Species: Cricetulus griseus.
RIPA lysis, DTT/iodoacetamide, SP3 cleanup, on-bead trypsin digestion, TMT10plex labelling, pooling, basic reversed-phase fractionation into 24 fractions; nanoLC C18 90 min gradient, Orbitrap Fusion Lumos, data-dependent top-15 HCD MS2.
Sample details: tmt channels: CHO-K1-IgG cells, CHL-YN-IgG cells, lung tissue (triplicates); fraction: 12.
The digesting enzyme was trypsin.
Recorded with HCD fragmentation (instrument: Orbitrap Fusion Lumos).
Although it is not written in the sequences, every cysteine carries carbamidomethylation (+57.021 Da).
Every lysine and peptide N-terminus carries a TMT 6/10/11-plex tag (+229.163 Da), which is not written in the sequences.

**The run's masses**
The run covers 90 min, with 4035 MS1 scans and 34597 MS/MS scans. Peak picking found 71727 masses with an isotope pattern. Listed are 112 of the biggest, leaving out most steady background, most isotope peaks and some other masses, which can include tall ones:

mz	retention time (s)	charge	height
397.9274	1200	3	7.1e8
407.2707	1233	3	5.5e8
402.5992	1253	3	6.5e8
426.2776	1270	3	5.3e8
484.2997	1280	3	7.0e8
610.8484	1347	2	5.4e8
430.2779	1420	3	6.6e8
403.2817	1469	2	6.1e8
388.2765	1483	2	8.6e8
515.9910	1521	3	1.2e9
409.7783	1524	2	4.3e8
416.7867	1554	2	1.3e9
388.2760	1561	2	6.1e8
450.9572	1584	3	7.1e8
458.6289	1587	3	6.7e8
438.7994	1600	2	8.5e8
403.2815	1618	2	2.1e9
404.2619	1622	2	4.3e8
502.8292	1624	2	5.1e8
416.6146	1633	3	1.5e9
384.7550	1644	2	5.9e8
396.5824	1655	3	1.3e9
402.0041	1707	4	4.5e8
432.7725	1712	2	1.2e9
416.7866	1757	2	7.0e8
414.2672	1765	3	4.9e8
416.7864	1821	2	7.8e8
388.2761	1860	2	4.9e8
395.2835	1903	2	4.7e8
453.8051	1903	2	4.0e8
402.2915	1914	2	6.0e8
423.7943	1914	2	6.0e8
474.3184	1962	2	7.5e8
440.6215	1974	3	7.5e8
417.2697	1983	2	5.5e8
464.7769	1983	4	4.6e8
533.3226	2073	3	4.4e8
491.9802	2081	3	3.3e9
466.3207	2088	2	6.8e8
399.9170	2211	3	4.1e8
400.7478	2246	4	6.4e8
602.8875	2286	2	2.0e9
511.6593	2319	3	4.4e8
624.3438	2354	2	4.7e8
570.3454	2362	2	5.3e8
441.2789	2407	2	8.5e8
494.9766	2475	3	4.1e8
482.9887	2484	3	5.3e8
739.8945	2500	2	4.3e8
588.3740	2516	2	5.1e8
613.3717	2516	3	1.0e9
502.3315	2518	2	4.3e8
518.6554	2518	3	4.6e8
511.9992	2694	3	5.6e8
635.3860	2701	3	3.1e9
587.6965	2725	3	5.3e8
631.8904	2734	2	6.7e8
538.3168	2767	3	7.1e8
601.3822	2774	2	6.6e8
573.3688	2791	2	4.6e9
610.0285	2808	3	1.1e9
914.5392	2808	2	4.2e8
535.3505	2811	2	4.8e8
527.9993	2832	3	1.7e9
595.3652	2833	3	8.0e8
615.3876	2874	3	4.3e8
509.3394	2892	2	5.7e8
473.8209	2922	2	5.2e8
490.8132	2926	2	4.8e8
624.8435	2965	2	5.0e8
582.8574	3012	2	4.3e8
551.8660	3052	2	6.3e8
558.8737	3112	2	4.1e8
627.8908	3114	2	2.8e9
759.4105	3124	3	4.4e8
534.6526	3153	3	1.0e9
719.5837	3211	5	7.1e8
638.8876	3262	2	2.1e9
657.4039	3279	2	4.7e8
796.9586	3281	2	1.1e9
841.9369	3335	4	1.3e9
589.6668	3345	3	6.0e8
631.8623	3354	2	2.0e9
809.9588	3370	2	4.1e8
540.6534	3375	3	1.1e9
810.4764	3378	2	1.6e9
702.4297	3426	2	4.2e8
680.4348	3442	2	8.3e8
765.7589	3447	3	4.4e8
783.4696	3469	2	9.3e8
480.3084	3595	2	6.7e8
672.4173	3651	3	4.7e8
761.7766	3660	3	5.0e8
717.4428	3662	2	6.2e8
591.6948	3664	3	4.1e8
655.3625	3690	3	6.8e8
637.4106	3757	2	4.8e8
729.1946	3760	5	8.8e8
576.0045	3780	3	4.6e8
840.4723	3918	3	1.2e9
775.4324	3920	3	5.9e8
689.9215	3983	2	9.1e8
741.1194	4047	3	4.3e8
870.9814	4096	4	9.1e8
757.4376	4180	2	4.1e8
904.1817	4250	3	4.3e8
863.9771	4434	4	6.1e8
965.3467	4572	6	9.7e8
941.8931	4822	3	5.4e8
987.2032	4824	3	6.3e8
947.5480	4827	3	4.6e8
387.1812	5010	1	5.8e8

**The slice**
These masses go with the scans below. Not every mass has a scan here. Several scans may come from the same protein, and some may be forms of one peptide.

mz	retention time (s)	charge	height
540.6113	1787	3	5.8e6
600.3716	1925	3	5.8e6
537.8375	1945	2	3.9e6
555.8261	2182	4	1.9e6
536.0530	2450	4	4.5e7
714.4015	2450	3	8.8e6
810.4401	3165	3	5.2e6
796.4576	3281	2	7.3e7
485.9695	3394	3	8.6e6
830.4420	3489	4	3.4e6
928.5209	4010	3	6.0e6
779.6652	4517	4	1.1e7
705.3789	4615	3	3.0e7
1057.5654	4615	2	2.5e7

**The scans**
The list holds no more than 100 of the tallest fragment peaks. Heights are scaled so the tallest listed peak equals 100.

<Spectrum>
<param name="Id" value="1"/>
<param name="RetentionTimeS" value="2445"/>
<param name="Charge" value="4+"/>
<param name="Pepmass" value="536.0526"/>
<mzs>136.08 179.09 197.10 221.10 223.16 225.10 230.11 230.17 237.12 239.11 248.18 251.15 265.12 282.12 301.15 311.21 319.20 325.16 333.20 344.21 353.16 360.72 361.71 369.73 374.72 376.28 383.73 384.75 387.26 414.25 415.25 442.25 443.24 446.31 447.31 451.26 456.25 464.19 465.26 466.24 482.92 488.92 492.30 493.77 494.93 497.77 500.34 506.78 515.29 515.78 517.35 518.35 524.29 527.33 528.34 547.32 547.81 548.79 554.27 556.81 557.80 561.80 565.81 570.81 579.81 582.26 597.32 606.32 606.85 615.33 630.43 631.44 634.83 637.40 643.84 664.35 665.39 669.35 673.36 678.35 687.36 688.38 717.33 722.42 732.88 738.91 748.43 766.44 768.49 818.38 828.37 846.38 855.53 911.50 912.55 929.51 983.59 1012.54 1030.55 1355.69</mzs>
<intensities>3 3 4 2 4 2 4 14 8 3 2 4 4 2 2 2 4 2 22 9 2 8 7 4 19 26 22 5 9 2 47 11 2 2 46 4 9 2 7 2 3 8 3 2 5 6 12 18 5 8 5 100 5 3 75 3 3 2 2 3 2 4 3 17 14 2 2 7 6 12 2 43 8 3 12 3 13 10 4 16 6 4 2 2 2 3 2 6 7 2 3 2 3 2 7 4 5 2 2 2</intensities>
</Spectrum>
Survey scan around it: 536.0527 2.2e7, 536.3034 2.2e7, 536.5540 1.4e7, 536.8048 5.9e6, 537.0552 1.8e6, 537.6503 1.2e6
Suggested sequence: NAIHTYTQAGSHLAAK, 99%
From: Catalase (Cat, G3GYY6)
Marked peaks:
  136.08 imm(Y)
  197.10 internal SH-CO
  221.10 internal HT-H2O
  223.16 internal IH-CO
  225.10 internal SH
  230.11 internal TQ
  230.17 cleaved tag
  237.12 internal TY-CO
  239.11 internal HT
  251.15 internal IH
  265.12 internal TY
  282.12 internal GSH
  301.15 internal TQA
  333.20 b4++
  344.21 b1+
  353.16 internal AGSH
  374.72 b5-H2O++
  376.28 y1+
  383.73 b5++
  384.75 y5++
  387.26 a2+
  415.25 b2+
  447.31 y2+
  456.25 b6-H2O++
  465.26 b6++
  492.30 y8++
  500.34 a3+
  506.78 b7-H2O++
  515.78 b7++
  518.35 y3+
  528.34 b3+
  547.32 y9-H2O++
  547.81 y9-NH3++
  570.81 b8-H2O++
  579.81 b8++
  606.32 b9-H2O++
  606.85 y10++
  615.33 b9++
  631.44 y4+
  634.83 b10-H2O++
  637.40 a4+
  643.84 b10++
  665.39 b4+
  678.35 b11-H2O++
  687.36 b11++
  688.38 y11++
  738.91 y12++
  748.43 b5-H2O+
  766.44 b5+
  768.49 y5+
  855.53 y6+
  911.50 b6-H2O+
  912.55 y7+
  929.51 b6+
  983.59 y8+
  1012.54 b7-H2O+
  1030.55 b7+
  1355.69 b11-H2O+

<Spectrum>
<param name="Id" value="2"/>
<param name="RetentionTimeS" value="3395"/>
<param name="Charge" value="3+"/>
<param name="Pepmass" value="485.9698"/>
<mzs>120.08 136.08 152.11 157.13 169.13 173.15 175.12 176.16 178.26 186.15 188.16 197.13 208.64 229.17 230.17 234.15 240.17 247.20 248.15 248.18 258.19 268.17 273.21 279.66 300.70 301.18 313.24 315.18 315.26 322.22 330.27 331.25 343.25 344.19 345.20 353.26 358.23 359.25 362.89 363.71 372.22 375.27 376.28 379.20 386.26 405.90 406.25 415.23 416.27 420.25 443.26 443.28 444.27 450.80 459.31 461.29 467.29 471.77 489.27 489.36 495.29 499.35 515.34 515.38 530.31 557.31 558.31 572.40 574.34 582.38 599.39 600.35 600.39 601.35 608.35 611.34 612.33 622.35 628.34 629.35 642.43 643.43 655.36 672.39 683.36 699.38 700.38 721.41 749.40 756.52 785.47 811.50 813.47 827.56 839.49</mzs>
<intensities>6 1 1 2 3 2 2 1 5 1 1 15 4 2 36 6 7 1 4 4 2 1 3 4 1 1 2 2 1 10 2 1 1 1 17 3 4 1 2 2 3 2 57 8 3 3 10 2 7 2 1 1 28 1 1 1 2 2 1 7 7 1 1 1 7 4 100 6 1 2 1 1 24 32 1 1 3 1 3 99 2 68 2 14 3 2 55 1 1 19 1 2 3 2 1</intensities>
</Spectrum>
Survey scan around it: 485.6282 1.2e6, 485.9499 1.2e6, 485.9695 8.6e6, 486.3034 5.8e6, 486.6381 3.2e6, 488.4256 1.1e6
Suggested sequence: unassigned

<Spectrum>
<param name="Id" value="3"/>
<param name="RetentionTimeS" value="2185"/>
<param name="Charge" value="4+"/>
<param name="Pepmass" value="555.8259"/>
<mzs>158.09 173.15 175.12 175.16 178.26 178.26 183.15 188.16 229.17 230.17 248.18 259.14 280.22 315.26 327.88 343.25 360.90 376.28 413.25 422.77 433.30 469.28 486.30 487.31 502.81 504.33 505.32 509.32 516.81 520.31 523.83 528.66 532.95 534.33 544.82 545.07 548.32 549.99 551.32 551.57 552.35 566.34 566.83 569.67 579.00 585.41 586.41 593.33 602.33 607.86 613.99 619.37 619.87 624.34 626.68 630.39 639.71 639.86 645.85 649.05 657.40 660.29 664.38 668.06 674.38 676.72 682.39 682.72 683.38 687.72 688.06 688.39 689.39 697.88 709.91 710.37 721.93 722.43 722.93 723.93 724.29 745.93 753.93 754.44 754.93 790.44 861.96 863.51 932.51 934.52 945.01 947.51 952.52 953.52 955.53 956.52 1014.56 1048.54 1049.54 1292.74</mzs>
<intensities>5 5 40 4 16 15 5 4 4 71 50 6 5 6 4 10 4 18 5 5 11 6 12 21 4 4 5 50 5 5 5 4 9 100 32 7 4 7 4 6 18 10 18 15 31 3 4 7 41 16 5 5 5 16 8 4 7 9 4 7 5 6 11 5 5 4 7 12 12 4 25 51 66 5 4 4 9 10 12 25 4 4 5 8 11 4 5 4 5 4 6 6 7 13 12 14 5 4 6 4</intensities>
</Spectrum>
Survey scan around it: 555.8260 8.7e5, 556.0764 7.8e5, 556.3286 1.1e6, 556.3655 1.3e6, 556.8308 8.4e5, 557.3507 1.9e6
Suggested sequence: LTKGDDDSSKPITR, 99%
From: GPALPP motifs-containing protein 1 (Gpalpp1, G3H839)
Marked peaks:
  158.09 y1-NH3+
  175.12 y1+
  230.17 cleaved tag
  259.14 y2-NH3+
  315.26 a1+
  343.25 b1+
  469.28 y4-NH3+
  486.30 y4+
  487.31 b5++
  509.32 y7++
  544.82 b6++
  551.32 precursor-H2O++++
  551.57 precursor-NH3++++
  566.83 y8++
  579.00 b10+++
  593.33 b7-H2O++
  602.33 b7++
  624.34 y9++
  626.68 y13+++
  645.85 b8++
  649.05 b12+++
  682.72 b13+++
  710.37 y11++

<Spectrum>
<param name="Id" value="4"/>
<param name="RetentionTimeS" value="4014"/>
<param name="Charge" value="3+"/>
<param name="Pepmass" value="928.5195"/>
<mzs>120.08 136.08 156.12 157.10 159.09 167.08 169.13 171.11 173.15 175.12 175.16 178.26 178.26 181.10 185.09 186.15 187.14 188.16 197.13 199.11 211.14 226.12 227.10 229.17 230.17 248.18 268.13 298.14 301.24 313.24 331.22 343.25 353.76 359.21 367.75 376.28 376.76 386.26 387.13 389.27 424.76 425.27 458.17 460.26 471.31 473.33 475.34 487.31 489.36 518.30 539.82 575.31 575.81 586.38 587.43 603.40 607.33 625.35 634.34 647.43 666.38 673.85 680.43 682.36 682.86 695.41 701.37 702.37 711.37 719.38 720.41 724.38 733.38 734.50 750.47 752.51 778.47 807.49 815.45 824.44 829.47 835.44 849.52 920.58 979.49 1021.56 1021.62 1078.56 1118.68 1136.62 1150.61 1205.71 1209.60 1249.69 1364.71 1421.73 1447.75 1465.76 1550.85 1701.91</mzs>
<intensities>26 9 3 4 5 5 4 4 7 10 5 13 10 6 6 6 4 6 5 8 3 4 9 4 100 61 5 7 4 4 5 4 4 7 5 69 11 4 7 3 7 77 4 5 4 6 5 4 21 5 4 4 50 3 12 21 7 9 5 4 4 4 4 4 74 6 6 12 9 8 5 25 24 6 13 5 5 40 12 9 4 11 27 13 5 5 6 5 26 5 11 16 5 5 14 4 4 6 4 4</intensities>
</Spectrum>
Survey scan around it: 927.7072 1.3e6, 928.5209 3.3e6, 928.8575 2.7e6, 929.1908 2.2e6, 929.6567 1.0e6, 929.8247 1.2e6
Suggested sequence: KFN[Deamidated]GEDVDTISPTLGFNIK, 99%
From: ADP-ribosylation factor-like protein 2 (Arl2, A0A9J7FT18)
Marked peaks:
  120.08 imm(F)
  157.10 internal SP-CO
  167.08 internal SP-H2O
  171.11 internal LG
  181.10 internal PT-H2O
  185.09 internal SP
  199.11 internal PT
  230.17 cleaved tag
  367.75 b2++
  376.28 y1+
  425.27 b3++
  489.36 y2+
  518.30 b5++
  575.81 b6++
  586.38 y3-NH3+
  587.43 b1+
  603.40 y3+
  625.35 b7++
  673.85 b8-H2O++
  682.86 b8++
  724.38 b9-H2O++
  733.38 b9++
  734.50 b2+
  750.47 y4+
  807.49 y5+
  824.44 b11-H2O++
  849.52 b3+
  920.58 y6+
  1021.62 y7+
  1118.68 y8+
  1150.61 b6+
  1205.71 y9+
  1249.69 b7+
  1364.71 b8+
  1447.75 b9-H2O+
  1465.76 b9+

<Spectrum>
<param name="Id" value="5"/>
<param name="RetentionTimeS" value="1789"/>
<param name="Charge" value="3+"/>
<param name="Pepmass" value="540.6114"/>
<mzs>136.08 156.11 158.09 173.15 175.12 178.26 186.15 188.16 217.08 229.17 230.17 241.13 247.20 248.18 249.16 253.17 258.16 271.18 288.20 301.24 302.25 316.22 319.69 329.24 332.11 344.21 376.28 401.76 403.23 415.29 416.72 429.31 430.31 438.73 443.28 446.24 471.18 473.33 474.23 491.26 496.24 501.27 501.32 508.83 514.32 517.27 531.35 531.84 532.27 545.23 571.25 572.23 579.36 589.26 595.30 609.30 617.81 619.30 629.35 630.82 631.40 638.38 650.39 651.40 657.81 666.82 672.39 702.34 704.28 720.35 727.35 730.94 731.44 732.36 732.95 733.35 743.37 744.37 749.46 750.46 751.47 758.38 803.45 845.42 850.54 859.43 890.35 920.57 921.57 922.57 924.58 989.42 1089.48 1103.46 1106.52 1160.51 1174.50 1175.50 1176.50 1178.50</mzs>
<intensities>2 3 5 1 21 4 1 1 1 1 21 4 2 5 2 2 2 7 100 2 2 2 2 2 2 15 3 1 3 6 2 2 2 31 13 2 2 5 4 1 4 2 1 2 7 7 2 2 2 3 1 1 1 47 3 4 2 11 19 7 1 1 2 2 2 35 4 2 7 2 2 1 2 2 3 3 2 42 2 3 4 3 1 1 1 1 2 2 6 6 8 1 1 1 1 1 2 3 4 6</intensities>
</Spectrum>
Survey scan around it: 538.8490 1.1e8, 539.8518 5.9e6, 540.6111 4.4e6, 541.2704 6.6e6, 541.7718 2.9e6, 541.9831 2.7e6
Suggested sequence: NVADDTRSEDLR, 99%
From: Serine/arginine-rich splicing factor 10 (Srsf10, A0A9J7JE67)
Marked peaks:
  158.09 y1-NH3+
  175.12 y1+
  217.08 internal DT
  230.17 cleaved tag
  258.16 internal TR
  271.18 y2-NH3+
  288.20 y2+
  316.22 a1+
  332.11 internal DDT
  344.21 b1+
  403.23 y3+
  415.29 a2+
  438.73 y7++
  443.28 b2+
  474.23 internal TRSE
  496.24 y8++
  501.27 b7++
  514.32 b3+
  532.27 y4+
  609.30 b9++
  619.30 y5+
  629.35 b4+
  657.81 b10-H2O++
  666.82 b10++
  727.35 b5-NH3+
  744.37 b5+
  758.38 y6-NH3+
  845.42 b6+
  859.43 y7-NH3+
  1089.48 y9-NH3+
  1106.52 y9+
  1160.51 y10-NH3+

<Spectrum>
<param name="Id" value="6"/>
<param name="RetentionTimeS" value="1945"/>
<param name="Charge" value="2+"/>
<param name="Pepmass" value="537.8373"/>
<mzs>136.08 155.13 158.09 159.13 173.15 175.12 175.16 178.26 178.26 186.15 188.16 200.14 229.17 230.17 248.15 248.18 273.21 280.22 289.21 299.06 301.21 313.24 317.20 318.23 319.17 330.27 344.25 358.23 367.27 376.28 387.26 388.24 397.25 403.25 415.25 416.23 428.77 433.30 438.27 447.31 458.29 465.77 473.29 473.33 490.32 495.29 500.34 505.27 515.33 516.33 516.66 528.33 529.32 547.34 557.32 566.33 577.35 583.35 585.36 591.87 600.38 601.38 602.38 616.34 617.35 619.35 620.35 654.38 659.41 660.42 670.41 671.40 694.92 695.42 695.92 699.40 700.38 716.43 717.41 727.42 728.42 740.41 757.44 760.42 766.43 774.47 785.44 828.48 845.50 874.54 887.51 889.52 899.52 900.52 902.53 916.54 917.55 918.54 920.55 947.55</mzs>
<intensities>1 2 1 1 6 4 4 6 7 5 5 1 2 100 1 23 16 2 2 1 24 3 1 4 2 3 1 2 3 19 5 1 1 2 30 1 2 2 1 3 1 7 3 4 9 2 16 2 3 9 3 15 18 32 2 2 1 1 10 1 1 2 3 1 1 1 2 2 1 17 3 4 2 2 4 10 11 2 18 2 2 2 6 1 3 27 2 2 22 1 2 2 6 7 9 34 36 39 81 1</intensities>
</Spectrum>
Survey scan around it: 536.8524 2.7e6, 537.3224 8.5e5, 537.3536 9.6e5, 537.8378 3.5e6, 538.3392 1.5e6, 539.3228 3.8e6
Suggested sequence: AGGLGGGK, 99%
From: F-box/WD repeat-containing protein 9 (H671_3g9972, A0A061IBD1)
Marked peaks:
  230.17 cleaved tag
  273.21 a1+
  301.21 b1+
  358.23 b2+
  376.28 y1+
  387.26 a3+
  415.25 b3+
  433.30 y2+
  473.29 y3-NH3+
  490.32 y3+
  500.34 a4+
  528.33 b4+
  529.32 precursor-NH3++
  547.34 y4+
  585.36 b5+
  660.42 y5+
  671.40 a7+
  699.40 b7+
  757.44 y7-NH3+
  774.47 y7+

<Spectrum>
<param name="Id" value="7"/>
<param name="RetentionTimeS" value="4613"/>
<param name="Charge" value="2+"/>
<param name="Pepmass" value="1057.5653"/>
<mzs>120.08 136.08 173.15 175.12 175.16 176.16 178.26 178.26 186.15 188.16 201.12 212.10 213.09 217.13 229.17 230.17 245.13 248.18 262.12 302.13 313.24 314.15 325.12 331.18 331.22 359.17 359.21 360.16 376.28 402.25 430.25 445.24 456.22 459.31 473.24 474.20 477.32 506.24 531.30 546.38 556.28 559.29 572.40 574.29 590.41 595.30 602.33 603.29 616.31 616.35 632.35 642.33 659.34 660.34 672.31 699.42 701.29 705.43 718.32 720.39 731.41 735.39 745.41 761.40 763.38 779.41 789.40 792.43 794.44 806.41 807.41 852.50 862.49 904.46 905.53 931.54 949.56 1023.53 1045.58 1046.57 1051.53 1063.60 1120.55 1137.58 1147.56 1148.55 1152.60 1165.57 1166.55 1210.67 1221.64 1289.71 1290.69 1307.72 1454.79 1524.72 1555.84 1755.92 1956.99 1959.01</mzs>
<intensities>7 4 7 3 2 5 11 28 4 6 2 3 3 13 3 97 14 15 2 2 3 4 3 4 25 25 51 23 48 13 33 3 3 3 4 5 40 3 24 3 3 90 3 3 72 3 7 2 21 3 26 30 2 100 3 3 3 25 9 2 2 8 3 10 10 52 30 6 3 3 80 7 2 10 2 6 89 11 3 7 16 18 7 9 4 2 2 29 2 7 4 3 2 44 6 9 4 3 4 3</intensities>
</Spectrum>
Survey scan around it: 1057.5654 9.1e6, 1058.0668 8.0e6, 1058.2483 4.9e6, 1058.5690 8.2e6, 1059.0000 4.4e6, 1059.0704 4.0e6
Suggested sequence: EAETFPFNPFDLTK, 99%
From: Catalase (Cat, G3GYY6)
Marked peaks:
  120.08 imm(F)
  212.10 internal NP
  217.13 internal FP-CO
  230.17 cleaved tag
  245.13 internal FP
  262.12 internal FN
  302.13 internal AET
  331.22 a1+
  359.17 internal PFN
  359.21 b1+
  360.16 internal PFD
  376.28 y1+
  402.25 a2+
  430.25 b2+
  456.22 internal PFNP
  459.31 y2-H2O+
  473.24 internal PFDL
  474.20 internal NPFD
  477.32 y2+
  506.24 internal FPFN
  531.30 a3+
  559.29 b3+
  572.40 y3-H2O+
  574.29 internal PFDLT
  590.41 y3+
  603.29 internal PFNPF
  632.35 a4+
  642.33 b4-H2O+
  660.34 b4+
  705.43 y4+
  718.32 internal PFNPFD
  779.41 a5+
  789.40 b5-H2O+
  807.41 b5+
  852.50 y5+
  904.46 b6+
  931.54 y6-H2O+
  949.56 y6+
  1023.53 a7+
  1045.58 y7-H2O+
  1046.57 y7-NH3+
  1051.53 b7+
  1063.60 y7+
  1137.58 a8+
  1147.56 b8-H2O+
  1148.55 b8-NH3+
  1165.57 b8+
  1210.67 y8+
  1289.71 y9-H2O+
  1290.69 y9-NH3+
  1307.72 y9+
  1454.79 y10+
  1524.72 b11+
  1555.84 y11+
  1755.92 y13+

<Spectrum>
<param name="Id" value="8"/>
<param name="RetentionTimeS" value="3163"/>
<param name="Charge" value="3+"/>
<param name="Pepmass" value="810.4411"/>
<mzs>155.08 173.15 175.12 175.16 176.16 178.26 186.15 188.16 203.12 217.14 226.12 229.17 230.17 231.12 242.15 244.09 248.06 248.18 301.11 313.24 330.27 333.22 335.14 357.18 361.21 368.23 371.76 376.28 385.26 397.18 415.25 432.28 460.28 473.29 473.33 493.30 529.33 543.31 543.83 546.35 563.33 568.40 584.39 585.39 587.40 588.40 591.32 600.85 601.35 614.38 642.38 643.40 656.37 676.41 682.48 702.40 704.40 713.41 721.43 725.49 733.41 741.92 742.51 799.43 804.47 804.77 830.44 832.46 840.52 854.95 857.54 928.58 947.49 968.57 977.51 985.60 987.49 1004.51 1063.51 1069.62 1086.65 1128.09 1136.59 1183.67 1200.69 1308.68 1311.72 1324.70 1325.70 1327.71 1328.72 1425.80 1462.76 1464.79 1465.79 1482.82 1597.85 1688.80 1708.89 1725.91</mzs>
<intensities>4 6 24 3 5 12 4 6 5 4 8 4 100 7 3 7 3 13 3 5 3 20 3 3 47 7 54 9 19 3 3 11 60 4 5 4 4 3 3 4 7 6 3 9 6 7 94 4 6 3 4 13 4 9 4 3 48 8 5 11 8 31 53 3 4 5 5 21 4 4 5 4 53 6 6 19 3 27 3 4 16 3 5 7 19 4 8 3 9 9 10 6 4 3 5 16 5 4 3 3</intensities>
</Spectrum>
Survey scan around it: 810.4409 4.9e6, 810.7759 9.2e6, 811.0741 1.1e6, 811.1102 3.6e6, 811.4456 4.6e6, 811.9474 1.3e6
Suggested sequence: MVMIQDGPQNTGADKPLR, 99%
From: Far upstream element-binding protein 1 (Fubp1, A0A9J7J648)
Marked peaks:
  155.08 internal GP
  175.12 y1+
  203.12 internal VM-CO
  226.12 internal PQ
  230.17 cleaved tag
  231.12 internal VM
  242.15 internal IQ
  244.09 internal QD
  301.11 internal QDG
  333.22 a1+
  357.18 internal IQD
  361.21 b1+
  368.23 y3-NH3+
  371.76 y4++
  385.26 y3+
  397.18 internal GPQN
  432.28 a2+
  460.28 b2+
  473.29 internal DK
  493.30 y7++
  543.83 y8++
  563.33 a3+
  568.40 internal KPL
  591.32 b3+
  600.85 y9++
  601.35 internal GADK
  656.37 y10-NH3++
  676.41 a4+
  704.40 b4+
  713.41 y11++
  725.49 y4-NH3+
  733.41 y12-NH3++
  741.92 y12++
  742.51 y4+
  799.43 y13++
  804.47 a5+
  804.77 precursor-NH3+++
  832.46 b5+
  840.52 y5-NH3+
  854.95 y14-NH3++
  857.54 y5+
  928.58 y6+
  947.49 b6+
  968.57 y7-NH3+
  985.60 y7+
  987.49 b7-NH3+
  1004.51 b7+
  1069.62 y8-NH3+
  1086.65 y8+
  1183.67 y9-NH3+
  1200.69 y9+
  1311.72 y10-NH3+
  1425.80 y11+
  1465.79 y12-NH3+
  1482.82 y12+
  1597.85 y13+
  1708.89 y14-NH3+
  1725.91 y14+

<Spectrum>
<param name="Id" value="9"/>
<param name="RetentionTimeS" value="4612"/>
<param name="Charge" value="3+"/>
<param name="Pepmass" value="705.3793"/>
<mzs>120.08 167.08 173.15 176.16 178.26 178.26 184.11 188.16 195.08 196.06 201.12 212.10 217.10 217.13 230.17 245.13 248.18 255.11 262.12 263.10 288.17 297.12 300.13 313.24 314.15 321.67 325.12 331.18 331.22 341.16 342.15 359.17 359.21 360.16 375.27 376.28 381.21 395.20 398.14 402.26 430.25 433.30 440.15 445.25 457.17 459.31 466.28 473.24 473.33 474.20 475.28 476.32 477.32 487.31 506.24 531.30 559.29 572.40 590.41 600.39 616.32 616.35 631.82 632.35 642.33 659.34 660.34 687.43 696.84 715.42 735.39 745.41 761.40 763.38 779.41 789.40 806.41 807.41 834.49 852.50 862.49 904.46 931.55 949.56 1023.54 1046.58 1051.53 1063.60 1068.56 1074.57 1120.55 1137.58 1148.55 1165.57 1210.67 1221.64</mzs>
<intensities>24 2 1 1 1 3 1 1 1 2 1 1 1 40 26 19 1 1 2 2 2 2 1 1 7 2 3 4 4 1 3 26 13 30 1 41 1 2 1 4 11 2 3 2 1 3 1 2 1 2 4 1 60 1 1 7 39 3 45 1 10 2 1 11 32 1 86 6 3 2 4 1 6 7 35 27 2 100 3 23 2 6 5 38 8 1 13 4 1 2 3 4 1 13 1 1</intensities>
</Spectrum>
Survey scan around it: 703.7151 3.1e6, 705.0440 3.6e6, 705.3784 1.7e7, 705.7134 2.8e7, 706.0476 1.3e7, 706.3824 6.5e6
The same neutral mass as scan 7, in a different charge state and at about the same time. The peaks in common include scan 7's b8+, y1+, y2+, y3+, y5+, y6+, y7+ and y8+.
Suggested sequence: EAETFPFNPFDLTK, 99%
From: Catalase (Cat, G3GYY6)
Marked peaks:
  120.08 imm(F)
  184.11 internal NP-CO
  212.10 internal NP
  217.13 internal FP-CO
  230.17 cleaved tag
  245.13 internal FP
  262.12 internal FN
  263.10 internal FD
  331.22 a1+
  359.17 internal PFN
  359.21 b1+
  360.16 internal PFD
  376.28 y1+
  402.26 a2+
  430.25 b2+
  459.31 y2-H2O+
  466.28 y6-H2O++
  473.24 internal PFDL
  474.20 internal NPFD
  475.28 y6++
  477.32 y2+
  506.24 internal FPFN
  531.30 a3+
  559.29 b3+
  572.40 y3-H2O+
  590.41 y3+
  632.35 a4+
  642.33 b4-H2O+
  660.34 b4+
  687.43 y4-H2O+
  779.41 a5+
  789.40 b5-H2O+
  807.41 b5+
  834.49 y5-H2O+
  852.50 y5+
  904.46 b6+
  931.55 y6-H2O+
  949.56 y6+
  1023.54 a7+
  1046.58 y7-NH3+
  1051.53 b7+
  1063.60 y7+
  1137.58 a8+
  1148.55 b8-NH3+
  1165.57 b8+
  1210.67 y8+

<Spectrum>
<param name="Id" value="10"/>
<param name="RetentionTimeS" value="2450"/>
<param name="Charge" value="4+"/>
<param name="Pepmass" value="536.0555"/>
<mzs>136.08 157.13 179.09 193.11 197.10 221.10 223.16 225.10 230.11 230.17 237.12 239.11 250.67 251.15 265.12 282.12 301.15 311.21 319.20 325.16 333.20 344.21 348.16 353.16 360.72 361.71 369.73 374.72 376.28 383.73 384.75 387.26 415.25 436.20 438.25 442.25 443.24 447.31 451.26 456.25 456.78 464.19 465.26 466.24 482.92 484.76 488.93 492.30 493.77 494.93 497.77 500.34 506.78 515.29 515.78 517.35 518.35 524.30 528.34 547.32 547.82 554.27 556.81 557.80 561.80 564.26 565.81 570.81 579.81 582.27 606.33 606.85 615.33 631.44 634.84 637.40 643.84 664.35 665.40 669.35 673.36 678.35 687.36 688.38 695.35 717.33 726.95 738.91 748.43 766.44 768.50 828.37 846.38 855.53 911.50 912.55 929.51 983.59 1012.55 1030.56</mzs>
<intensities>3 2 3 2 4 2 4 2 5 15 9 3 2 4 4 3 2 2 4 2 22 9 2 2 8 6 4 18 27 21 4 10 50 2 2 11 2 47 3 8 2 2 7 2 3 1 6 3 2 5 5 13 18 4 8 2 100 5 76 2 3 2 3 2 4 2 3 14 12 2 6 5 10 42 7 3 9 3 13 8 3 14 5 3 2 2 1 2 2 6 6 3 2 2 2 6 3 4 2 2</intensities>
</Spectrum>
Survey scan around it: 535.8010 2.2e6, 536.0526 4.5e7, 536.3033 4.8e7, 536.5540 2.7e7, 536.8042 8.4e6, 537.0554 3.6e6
Same precursor as scan 1 and at about the same time. Shared peaks include that scan's y5++, y6+, y7+, y8+, y8++, y10++, y11++ and y12++.
Suggested sequence: NAIHTYTQAGSHLAAK, 90%
From: Catalase (Cat, G3GYY6)
Marked peaks:
  136.08 imm(Y)
  197.10 internal SH-CO
  221.10 internal HT-H2O
  223.16 internal IH-CO
  225.10 internal SH
  230.11 internal TQ
  230.17 cleaved tag
  237.12 internal TY-CO
  239.11 internal HT
  251.15 internal IH
  265.12 internal TY
  282.12 internal GSH
  301.15 internal TQA
  333.20 b4++
  344.21 b1+
  353.16 internal AGSH
  374.72 b5-H2O++
  376.28 y1+
  383.73 b5++
  384.75 y5++
  387.26 a2+
  415.25 b2+
  447.31 y2+
  456.25 b6-H2O++
  456.78 y7++
  465.26 b6++
  492.30 y8++
  500.34 a3+
  506.78 b7-H2O++
  515.78 b7++
  518.35 y3+
  528.34 b3+
  547.32 y9-H2O++
  547.82 y9-NH3++
  570.81 b8-H2O++
  579.81 b8++
  606.33 b9-H2O++
  606.85 y10++
  615.33 b9++
  631.44 y4+
  634.84 b10-H2O++
  637.40 a4+
  643.84 b10++
  665.40 b4+
  678.35 b11-H2O++
  687.36 b11++
  688.38 y11++
  738.91 y12++
  748.43 b5-H2O+
  766.44 b5+
  768.50 y5+
  855.53 y6+
  911.50 b6-H2O+
  912.55 y7+
  929.51 b6+
  983.59 y8+
  1012.55 b7-H2O+
  1030.56 b7+

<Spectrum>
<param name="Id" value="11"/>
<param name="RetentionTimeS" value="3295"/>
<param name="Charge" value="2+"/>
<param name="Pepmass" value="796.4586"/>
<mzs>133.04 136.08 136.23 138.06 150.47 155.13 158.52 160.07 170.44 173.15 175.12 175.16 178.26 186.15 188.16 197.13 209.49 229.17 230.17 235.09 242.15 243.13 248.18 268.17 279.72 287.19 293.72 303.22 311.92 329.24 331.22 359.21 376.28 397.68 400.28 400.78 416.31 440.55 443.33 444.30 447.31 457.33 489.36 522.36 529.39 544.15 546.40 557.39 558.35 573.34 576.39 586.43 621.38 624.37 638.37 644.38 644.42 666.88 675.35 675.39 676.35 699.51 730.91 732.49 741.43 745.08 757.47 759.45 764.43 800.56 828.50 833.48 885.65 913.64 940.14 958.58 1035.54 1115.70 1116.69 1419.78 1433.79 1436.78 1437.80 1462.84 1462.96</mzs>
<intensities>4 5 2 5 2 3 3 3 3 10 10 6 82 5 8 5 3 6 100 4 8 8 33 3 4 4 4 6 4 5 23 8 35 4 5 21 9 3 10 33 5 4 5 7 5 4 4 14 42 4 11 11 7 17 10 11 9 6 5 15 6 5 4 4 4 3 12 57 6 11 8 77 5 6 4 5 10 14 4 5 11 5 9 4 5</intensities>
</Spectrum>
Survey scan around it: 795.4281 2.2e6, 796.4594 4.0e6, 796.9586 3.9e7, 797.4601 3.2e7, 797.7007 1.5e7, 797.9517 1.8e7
Suggested sequence: TLISDPCSIK, 99%
From: Protein arginine N-methyltransferase 3 (Prmt3, A0A8C2QFL4)
Marked peaks:
  133.04 imm(C(cam))
  230.17 cleaved tag
  303.22 a1+
  331.22 b1+
  376.28 y1+
  416.31 a2+
  444.30 b2+
  489.36 y2+
  529.39 a3+
  557.39 b3+
  576.39 y3+
  644.42 b4+
  741.43 b5-H2O+
  759.45 b5+
  833.48 y5+
  1035.54 y7+

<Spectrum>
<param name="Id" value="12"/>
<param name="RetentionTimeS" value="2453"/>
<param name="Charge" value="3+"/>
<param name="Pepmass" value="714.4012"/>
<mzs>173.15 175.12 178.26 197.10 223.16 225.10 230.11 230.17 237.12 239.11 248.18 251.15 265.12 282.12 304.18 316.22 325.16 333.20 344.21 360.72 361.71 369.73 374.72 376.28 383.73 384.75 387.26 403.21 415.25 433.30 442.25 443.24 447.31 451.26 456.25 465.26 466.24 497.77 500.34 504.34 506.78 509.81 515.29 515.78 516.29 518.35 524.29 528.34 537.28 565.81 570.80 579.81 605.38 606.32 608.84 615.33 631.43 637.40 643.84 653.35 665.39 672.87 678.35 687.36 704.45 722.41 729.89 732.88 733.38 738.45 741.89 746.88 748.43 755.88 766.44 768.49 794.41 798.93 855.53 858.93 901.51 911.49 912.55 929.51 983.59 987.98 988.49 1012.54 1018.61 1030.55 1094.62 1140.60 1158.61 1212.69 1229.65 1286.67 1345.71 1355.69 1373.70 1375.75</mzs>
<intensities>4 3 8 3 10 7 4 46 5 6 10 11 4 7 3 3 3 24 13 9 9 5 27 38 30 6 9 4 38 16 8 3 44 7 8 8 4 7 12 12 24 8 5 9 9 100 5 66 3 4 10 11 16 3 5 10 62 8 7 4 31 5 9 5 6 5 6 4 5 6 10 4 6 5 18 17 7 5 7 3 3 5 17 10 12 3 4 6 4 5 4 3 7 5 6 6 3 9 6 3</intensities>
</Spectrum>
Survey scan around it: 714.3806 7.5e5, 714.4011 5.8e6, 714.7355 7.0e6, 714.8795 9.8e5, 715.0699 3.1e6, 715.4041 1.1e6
Same neutral mass as scan 1, in a different charge state and at about the same time. Shared peaks include that scan's y2+, y3+, y4+, y5+, y5++, y6+, y7+ and y8+.
Suggested sequence: NAIHTYTQAGSHLAAK, 99%
From: Catalase (Cat, G3GYY6)
Marked peaks:
  197.10 internal SH-CO
  223.16 internal IH-CO
  225.10 internal SH
  230.11 internal TQ
  230.17 cleaved tag
  237.12 internal TY-CO
  239.11 internal HT
  251.15 internal IH
  265.12 internal TY
  282.12 internal GSH
  316.22 y4++
  333.20 b4++
  344.21 b1+
  374.72 b5-H2O++
  376.28 y1+
  383.73 b5++
  384.75 y5++
  387.26 a2+
  415.25 b2+
  447.31 y2+
  456.25 b6-H2O++
  465.26 b6++
  500.34 a3+
  506.78 b7-H2O++
  515.78 b7++
  516.29 b7++ M+1
  518.35 y3+
  528.34 b3+
  570.80 b8-H2O++
  579.81 b8++
  606.32 b9-H2O++
  615.33 b9++
  631.43 y4+
  637.40 a4+
  643.84 b10++
  665.39 b4+
  678.35 b11-H2O++
  687.36 b11++
  729.89 y12-H2O++
  738.45 a5+
  746.88 b12-H2O++
  748.43 b5-H2O+
  755.88 b12++
  766.44 b5+
  768.49 y5+
  855.53 y6+
  901.51 a6+
  911.49 b6-H2O+
  912.55 y7+
  929.51 b6+
  983.59 y8+
  1012.54 b7-H2O+
  1030.55 b7+
  1094.62 y9-NH3+
  1140.60 b8-H2O+
  1158.61 b8+
  1212.69 y10+
  1229.65 b9+
  1286.67 b10+
  1345.71 a11+
  1355.69 b11-H2O+
  1373.70 b11+
  1375.75 y11+

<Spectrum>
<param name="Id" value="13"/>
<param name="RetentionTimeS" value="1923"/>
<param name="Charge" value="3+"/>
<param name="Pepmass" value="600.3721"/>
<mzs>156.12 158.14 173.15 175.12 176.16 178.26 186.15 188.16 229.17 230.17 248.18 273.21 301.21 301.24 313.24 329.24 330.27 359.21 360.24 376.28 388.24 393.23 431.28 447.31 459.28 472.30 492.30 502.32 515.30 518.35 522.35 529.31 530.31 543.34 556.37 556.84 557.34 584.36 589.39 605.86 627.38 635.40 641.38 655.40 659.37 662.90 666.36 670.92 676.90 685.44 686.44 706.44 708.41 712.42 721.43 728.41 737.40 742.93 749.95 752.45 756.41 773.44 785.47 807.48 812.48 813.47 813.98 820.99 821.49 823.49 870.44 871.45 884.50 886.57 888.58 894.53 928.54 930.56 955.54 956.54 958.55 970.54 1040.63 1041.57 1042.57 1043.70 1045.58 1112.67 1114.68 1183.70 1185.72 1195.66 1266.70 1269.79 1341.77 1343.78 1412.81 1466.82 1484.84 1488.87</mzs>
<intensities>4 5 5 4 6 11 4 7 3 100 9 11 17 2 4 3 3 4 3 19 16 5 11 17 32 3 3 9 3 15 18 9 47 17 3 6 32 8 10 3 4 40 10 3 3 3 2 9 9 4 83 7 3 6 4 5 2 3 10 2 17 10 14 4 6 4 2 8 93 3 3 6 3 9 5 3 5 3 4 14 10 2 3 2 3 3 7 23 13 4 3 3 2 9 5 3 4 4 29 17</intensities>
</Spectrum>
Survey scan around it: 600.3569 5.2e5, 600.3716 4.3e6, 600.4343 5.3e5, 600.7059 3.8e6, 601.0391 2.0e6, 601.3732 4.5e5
Suggested sequence: DALQRARQIAAK, 80% / ADLQRARQIAAK, 5%
Two adjacent residues could be the other way round.
From: Far upstream element-binding protein 1 (Fubp1, A0A9J7J648), if the peptide is right
Marked peaks (first sequence):
  230.17 cleaved tag
  376.28 y1+
  388.24 a2+
  447.31 y2+
  518.35 y3+
  529.31 b3+
  627.38 y9-NH3++
  641.38 b9++
  676.90 b10++
  712.42 b11++
  813.47 b5+
  884.50 b6+

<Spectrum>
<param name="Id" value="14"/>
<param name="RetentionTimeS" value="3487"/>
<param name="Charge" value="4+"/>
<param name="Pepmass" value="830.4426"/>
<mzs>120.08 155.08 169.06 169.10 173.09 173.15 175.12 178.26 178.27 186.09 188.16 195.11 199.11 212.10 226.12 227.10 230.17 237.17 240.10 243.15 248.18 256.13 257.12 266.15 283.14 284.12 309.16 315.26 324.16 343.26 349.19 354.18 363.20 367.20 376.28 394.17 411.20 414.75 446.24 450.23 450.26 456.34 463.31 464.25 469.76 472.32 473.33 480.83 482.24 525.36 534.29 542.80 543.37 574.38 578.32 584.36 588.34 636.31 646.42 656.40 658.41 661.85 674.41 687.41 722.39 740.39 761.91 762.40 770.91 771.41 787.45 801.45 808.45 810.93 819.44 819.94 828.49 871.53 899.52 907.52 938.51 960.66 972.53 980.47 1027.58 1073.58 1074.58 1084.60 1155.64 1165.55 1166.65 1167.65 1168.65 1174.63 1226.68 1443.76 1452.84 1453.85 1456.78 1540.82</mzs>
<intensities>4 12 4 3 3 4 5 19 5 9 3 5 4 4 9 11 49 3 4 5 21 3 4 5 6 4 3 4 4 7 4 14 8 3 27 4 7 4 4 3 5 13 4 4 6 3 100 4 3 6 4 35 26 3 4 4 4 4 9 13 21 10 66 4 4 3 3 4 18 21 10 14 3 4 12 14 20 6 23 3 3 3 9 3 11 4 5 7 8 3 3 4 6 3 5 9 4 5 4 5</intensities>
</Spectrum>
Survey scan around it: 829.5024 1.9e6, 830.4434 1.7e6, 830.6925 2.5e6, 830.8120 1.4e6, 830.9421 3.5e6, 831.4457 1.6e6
Suggested sequence: LLSMPGAQGAATAGPEPPPATTTGQEGQPK, 99%
From: [histone H3]-lysine(9) N-methyltransferase (Ehmt2, A0A8C2MWS8)
Marked peaks:
  155.08 internal PG
  169.10 internal PA
  173.09 internal AT
  186.09 internal QG
  195.11 internal PP
  199.11 internal PE-CO
  226.12 internal QP
  227.10 internal PE
  230.17 cleaved tag
  237.17 y2++
  257.12 internal GAQ
  266.15 internal PPA
  283.14 internal GQP
  284.12 internal GPE
  315.26 a1+
  324.16 internal PEP
  343.26 b1+
  354.18 internal PGAQ
  363.20 internal PPPA
  367.20 internal PPAT
  376.28 y1+
  411.20 internal PGAQG
  456.34 b2+
  464.25 internal PPPAT
  473.33 y2+
  482.24 internal PGAQGA
  525.36 b3-H2O+
  543.37 b3+
  584.36 y3-NH3+
  646.42 a4+
  656.40 b4-H2O+
  658.41 y4+
  674.41 b4+
  722.39 y12++
  761.91 y13-H2O++
  762.40 y13-NH3++
  770.91 y13++
  771.41 y13++ M+1
  787.45 y5+
  810.93 y14-NH3++
  819.44 y14++
  819.94 y14++ M+1
  828.49 b6+
  871.53 a7+
  899.52 b7+
  972.53 y7+
  1027.58 b8+
  1073.58 y8+
  1074.58 y8+ M+1
  1084.60 b9+
  1155.64 b10+
  1174.63 y9+
  1226.68 b11+
  1443.76 y12+
  1540.82 y13+

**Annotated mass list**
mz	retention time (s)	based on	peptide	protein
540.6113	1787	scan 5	NVADDTRSEDLR	Srsf10
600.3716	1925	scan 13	DALQRARQIAAK (uncertain)	Fubp1, if the peptide is right
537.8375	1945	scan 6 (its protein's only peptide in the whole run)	AGGLGGGK	F-box/WD repeat-containing protein 9 (A0A061IBD1) (rests on one peptide)
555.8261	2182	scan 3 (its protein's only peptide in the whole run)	LTKGDDDSSKPITR	Gpalpp1 (rests on one peptide)
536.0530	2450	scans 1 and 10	NAIHTYTQAGSHLAAK	Cat
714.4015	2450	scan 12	NAIHTYTQAGSHLAAK	Cat
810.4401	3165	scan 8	MVMIQDGPQNTGADKPLR	Fubp1
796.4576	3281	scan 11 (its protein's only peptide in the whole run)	TLISDPCSIK	Prmt3 (rests on one peptide)
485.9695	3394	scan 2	unlabelled	-
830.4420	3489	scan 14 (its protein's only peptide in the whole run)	LLSMPGAQGAATAGPEPPPATTTGQEGQPK	Ehmt2 (rests on one peptide)
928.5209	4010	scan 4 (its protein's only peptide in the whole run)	KFN[Deamidated]GEDVDTISPTLGFNIK	Arl2 (rests on one peptide)
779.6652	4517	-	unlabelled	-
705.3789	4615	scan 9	EAETFPFNPFDLTK	Cat
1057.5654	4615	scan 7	EAETFPFNPFDLTK	Cat

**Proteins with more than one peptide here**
- Scans 1, 7, 9, 10 and 12: 2 peptides of Catalase (Cat, G3GYY6). These scans cover residues 316-329 and 535-550 of its 555 residues.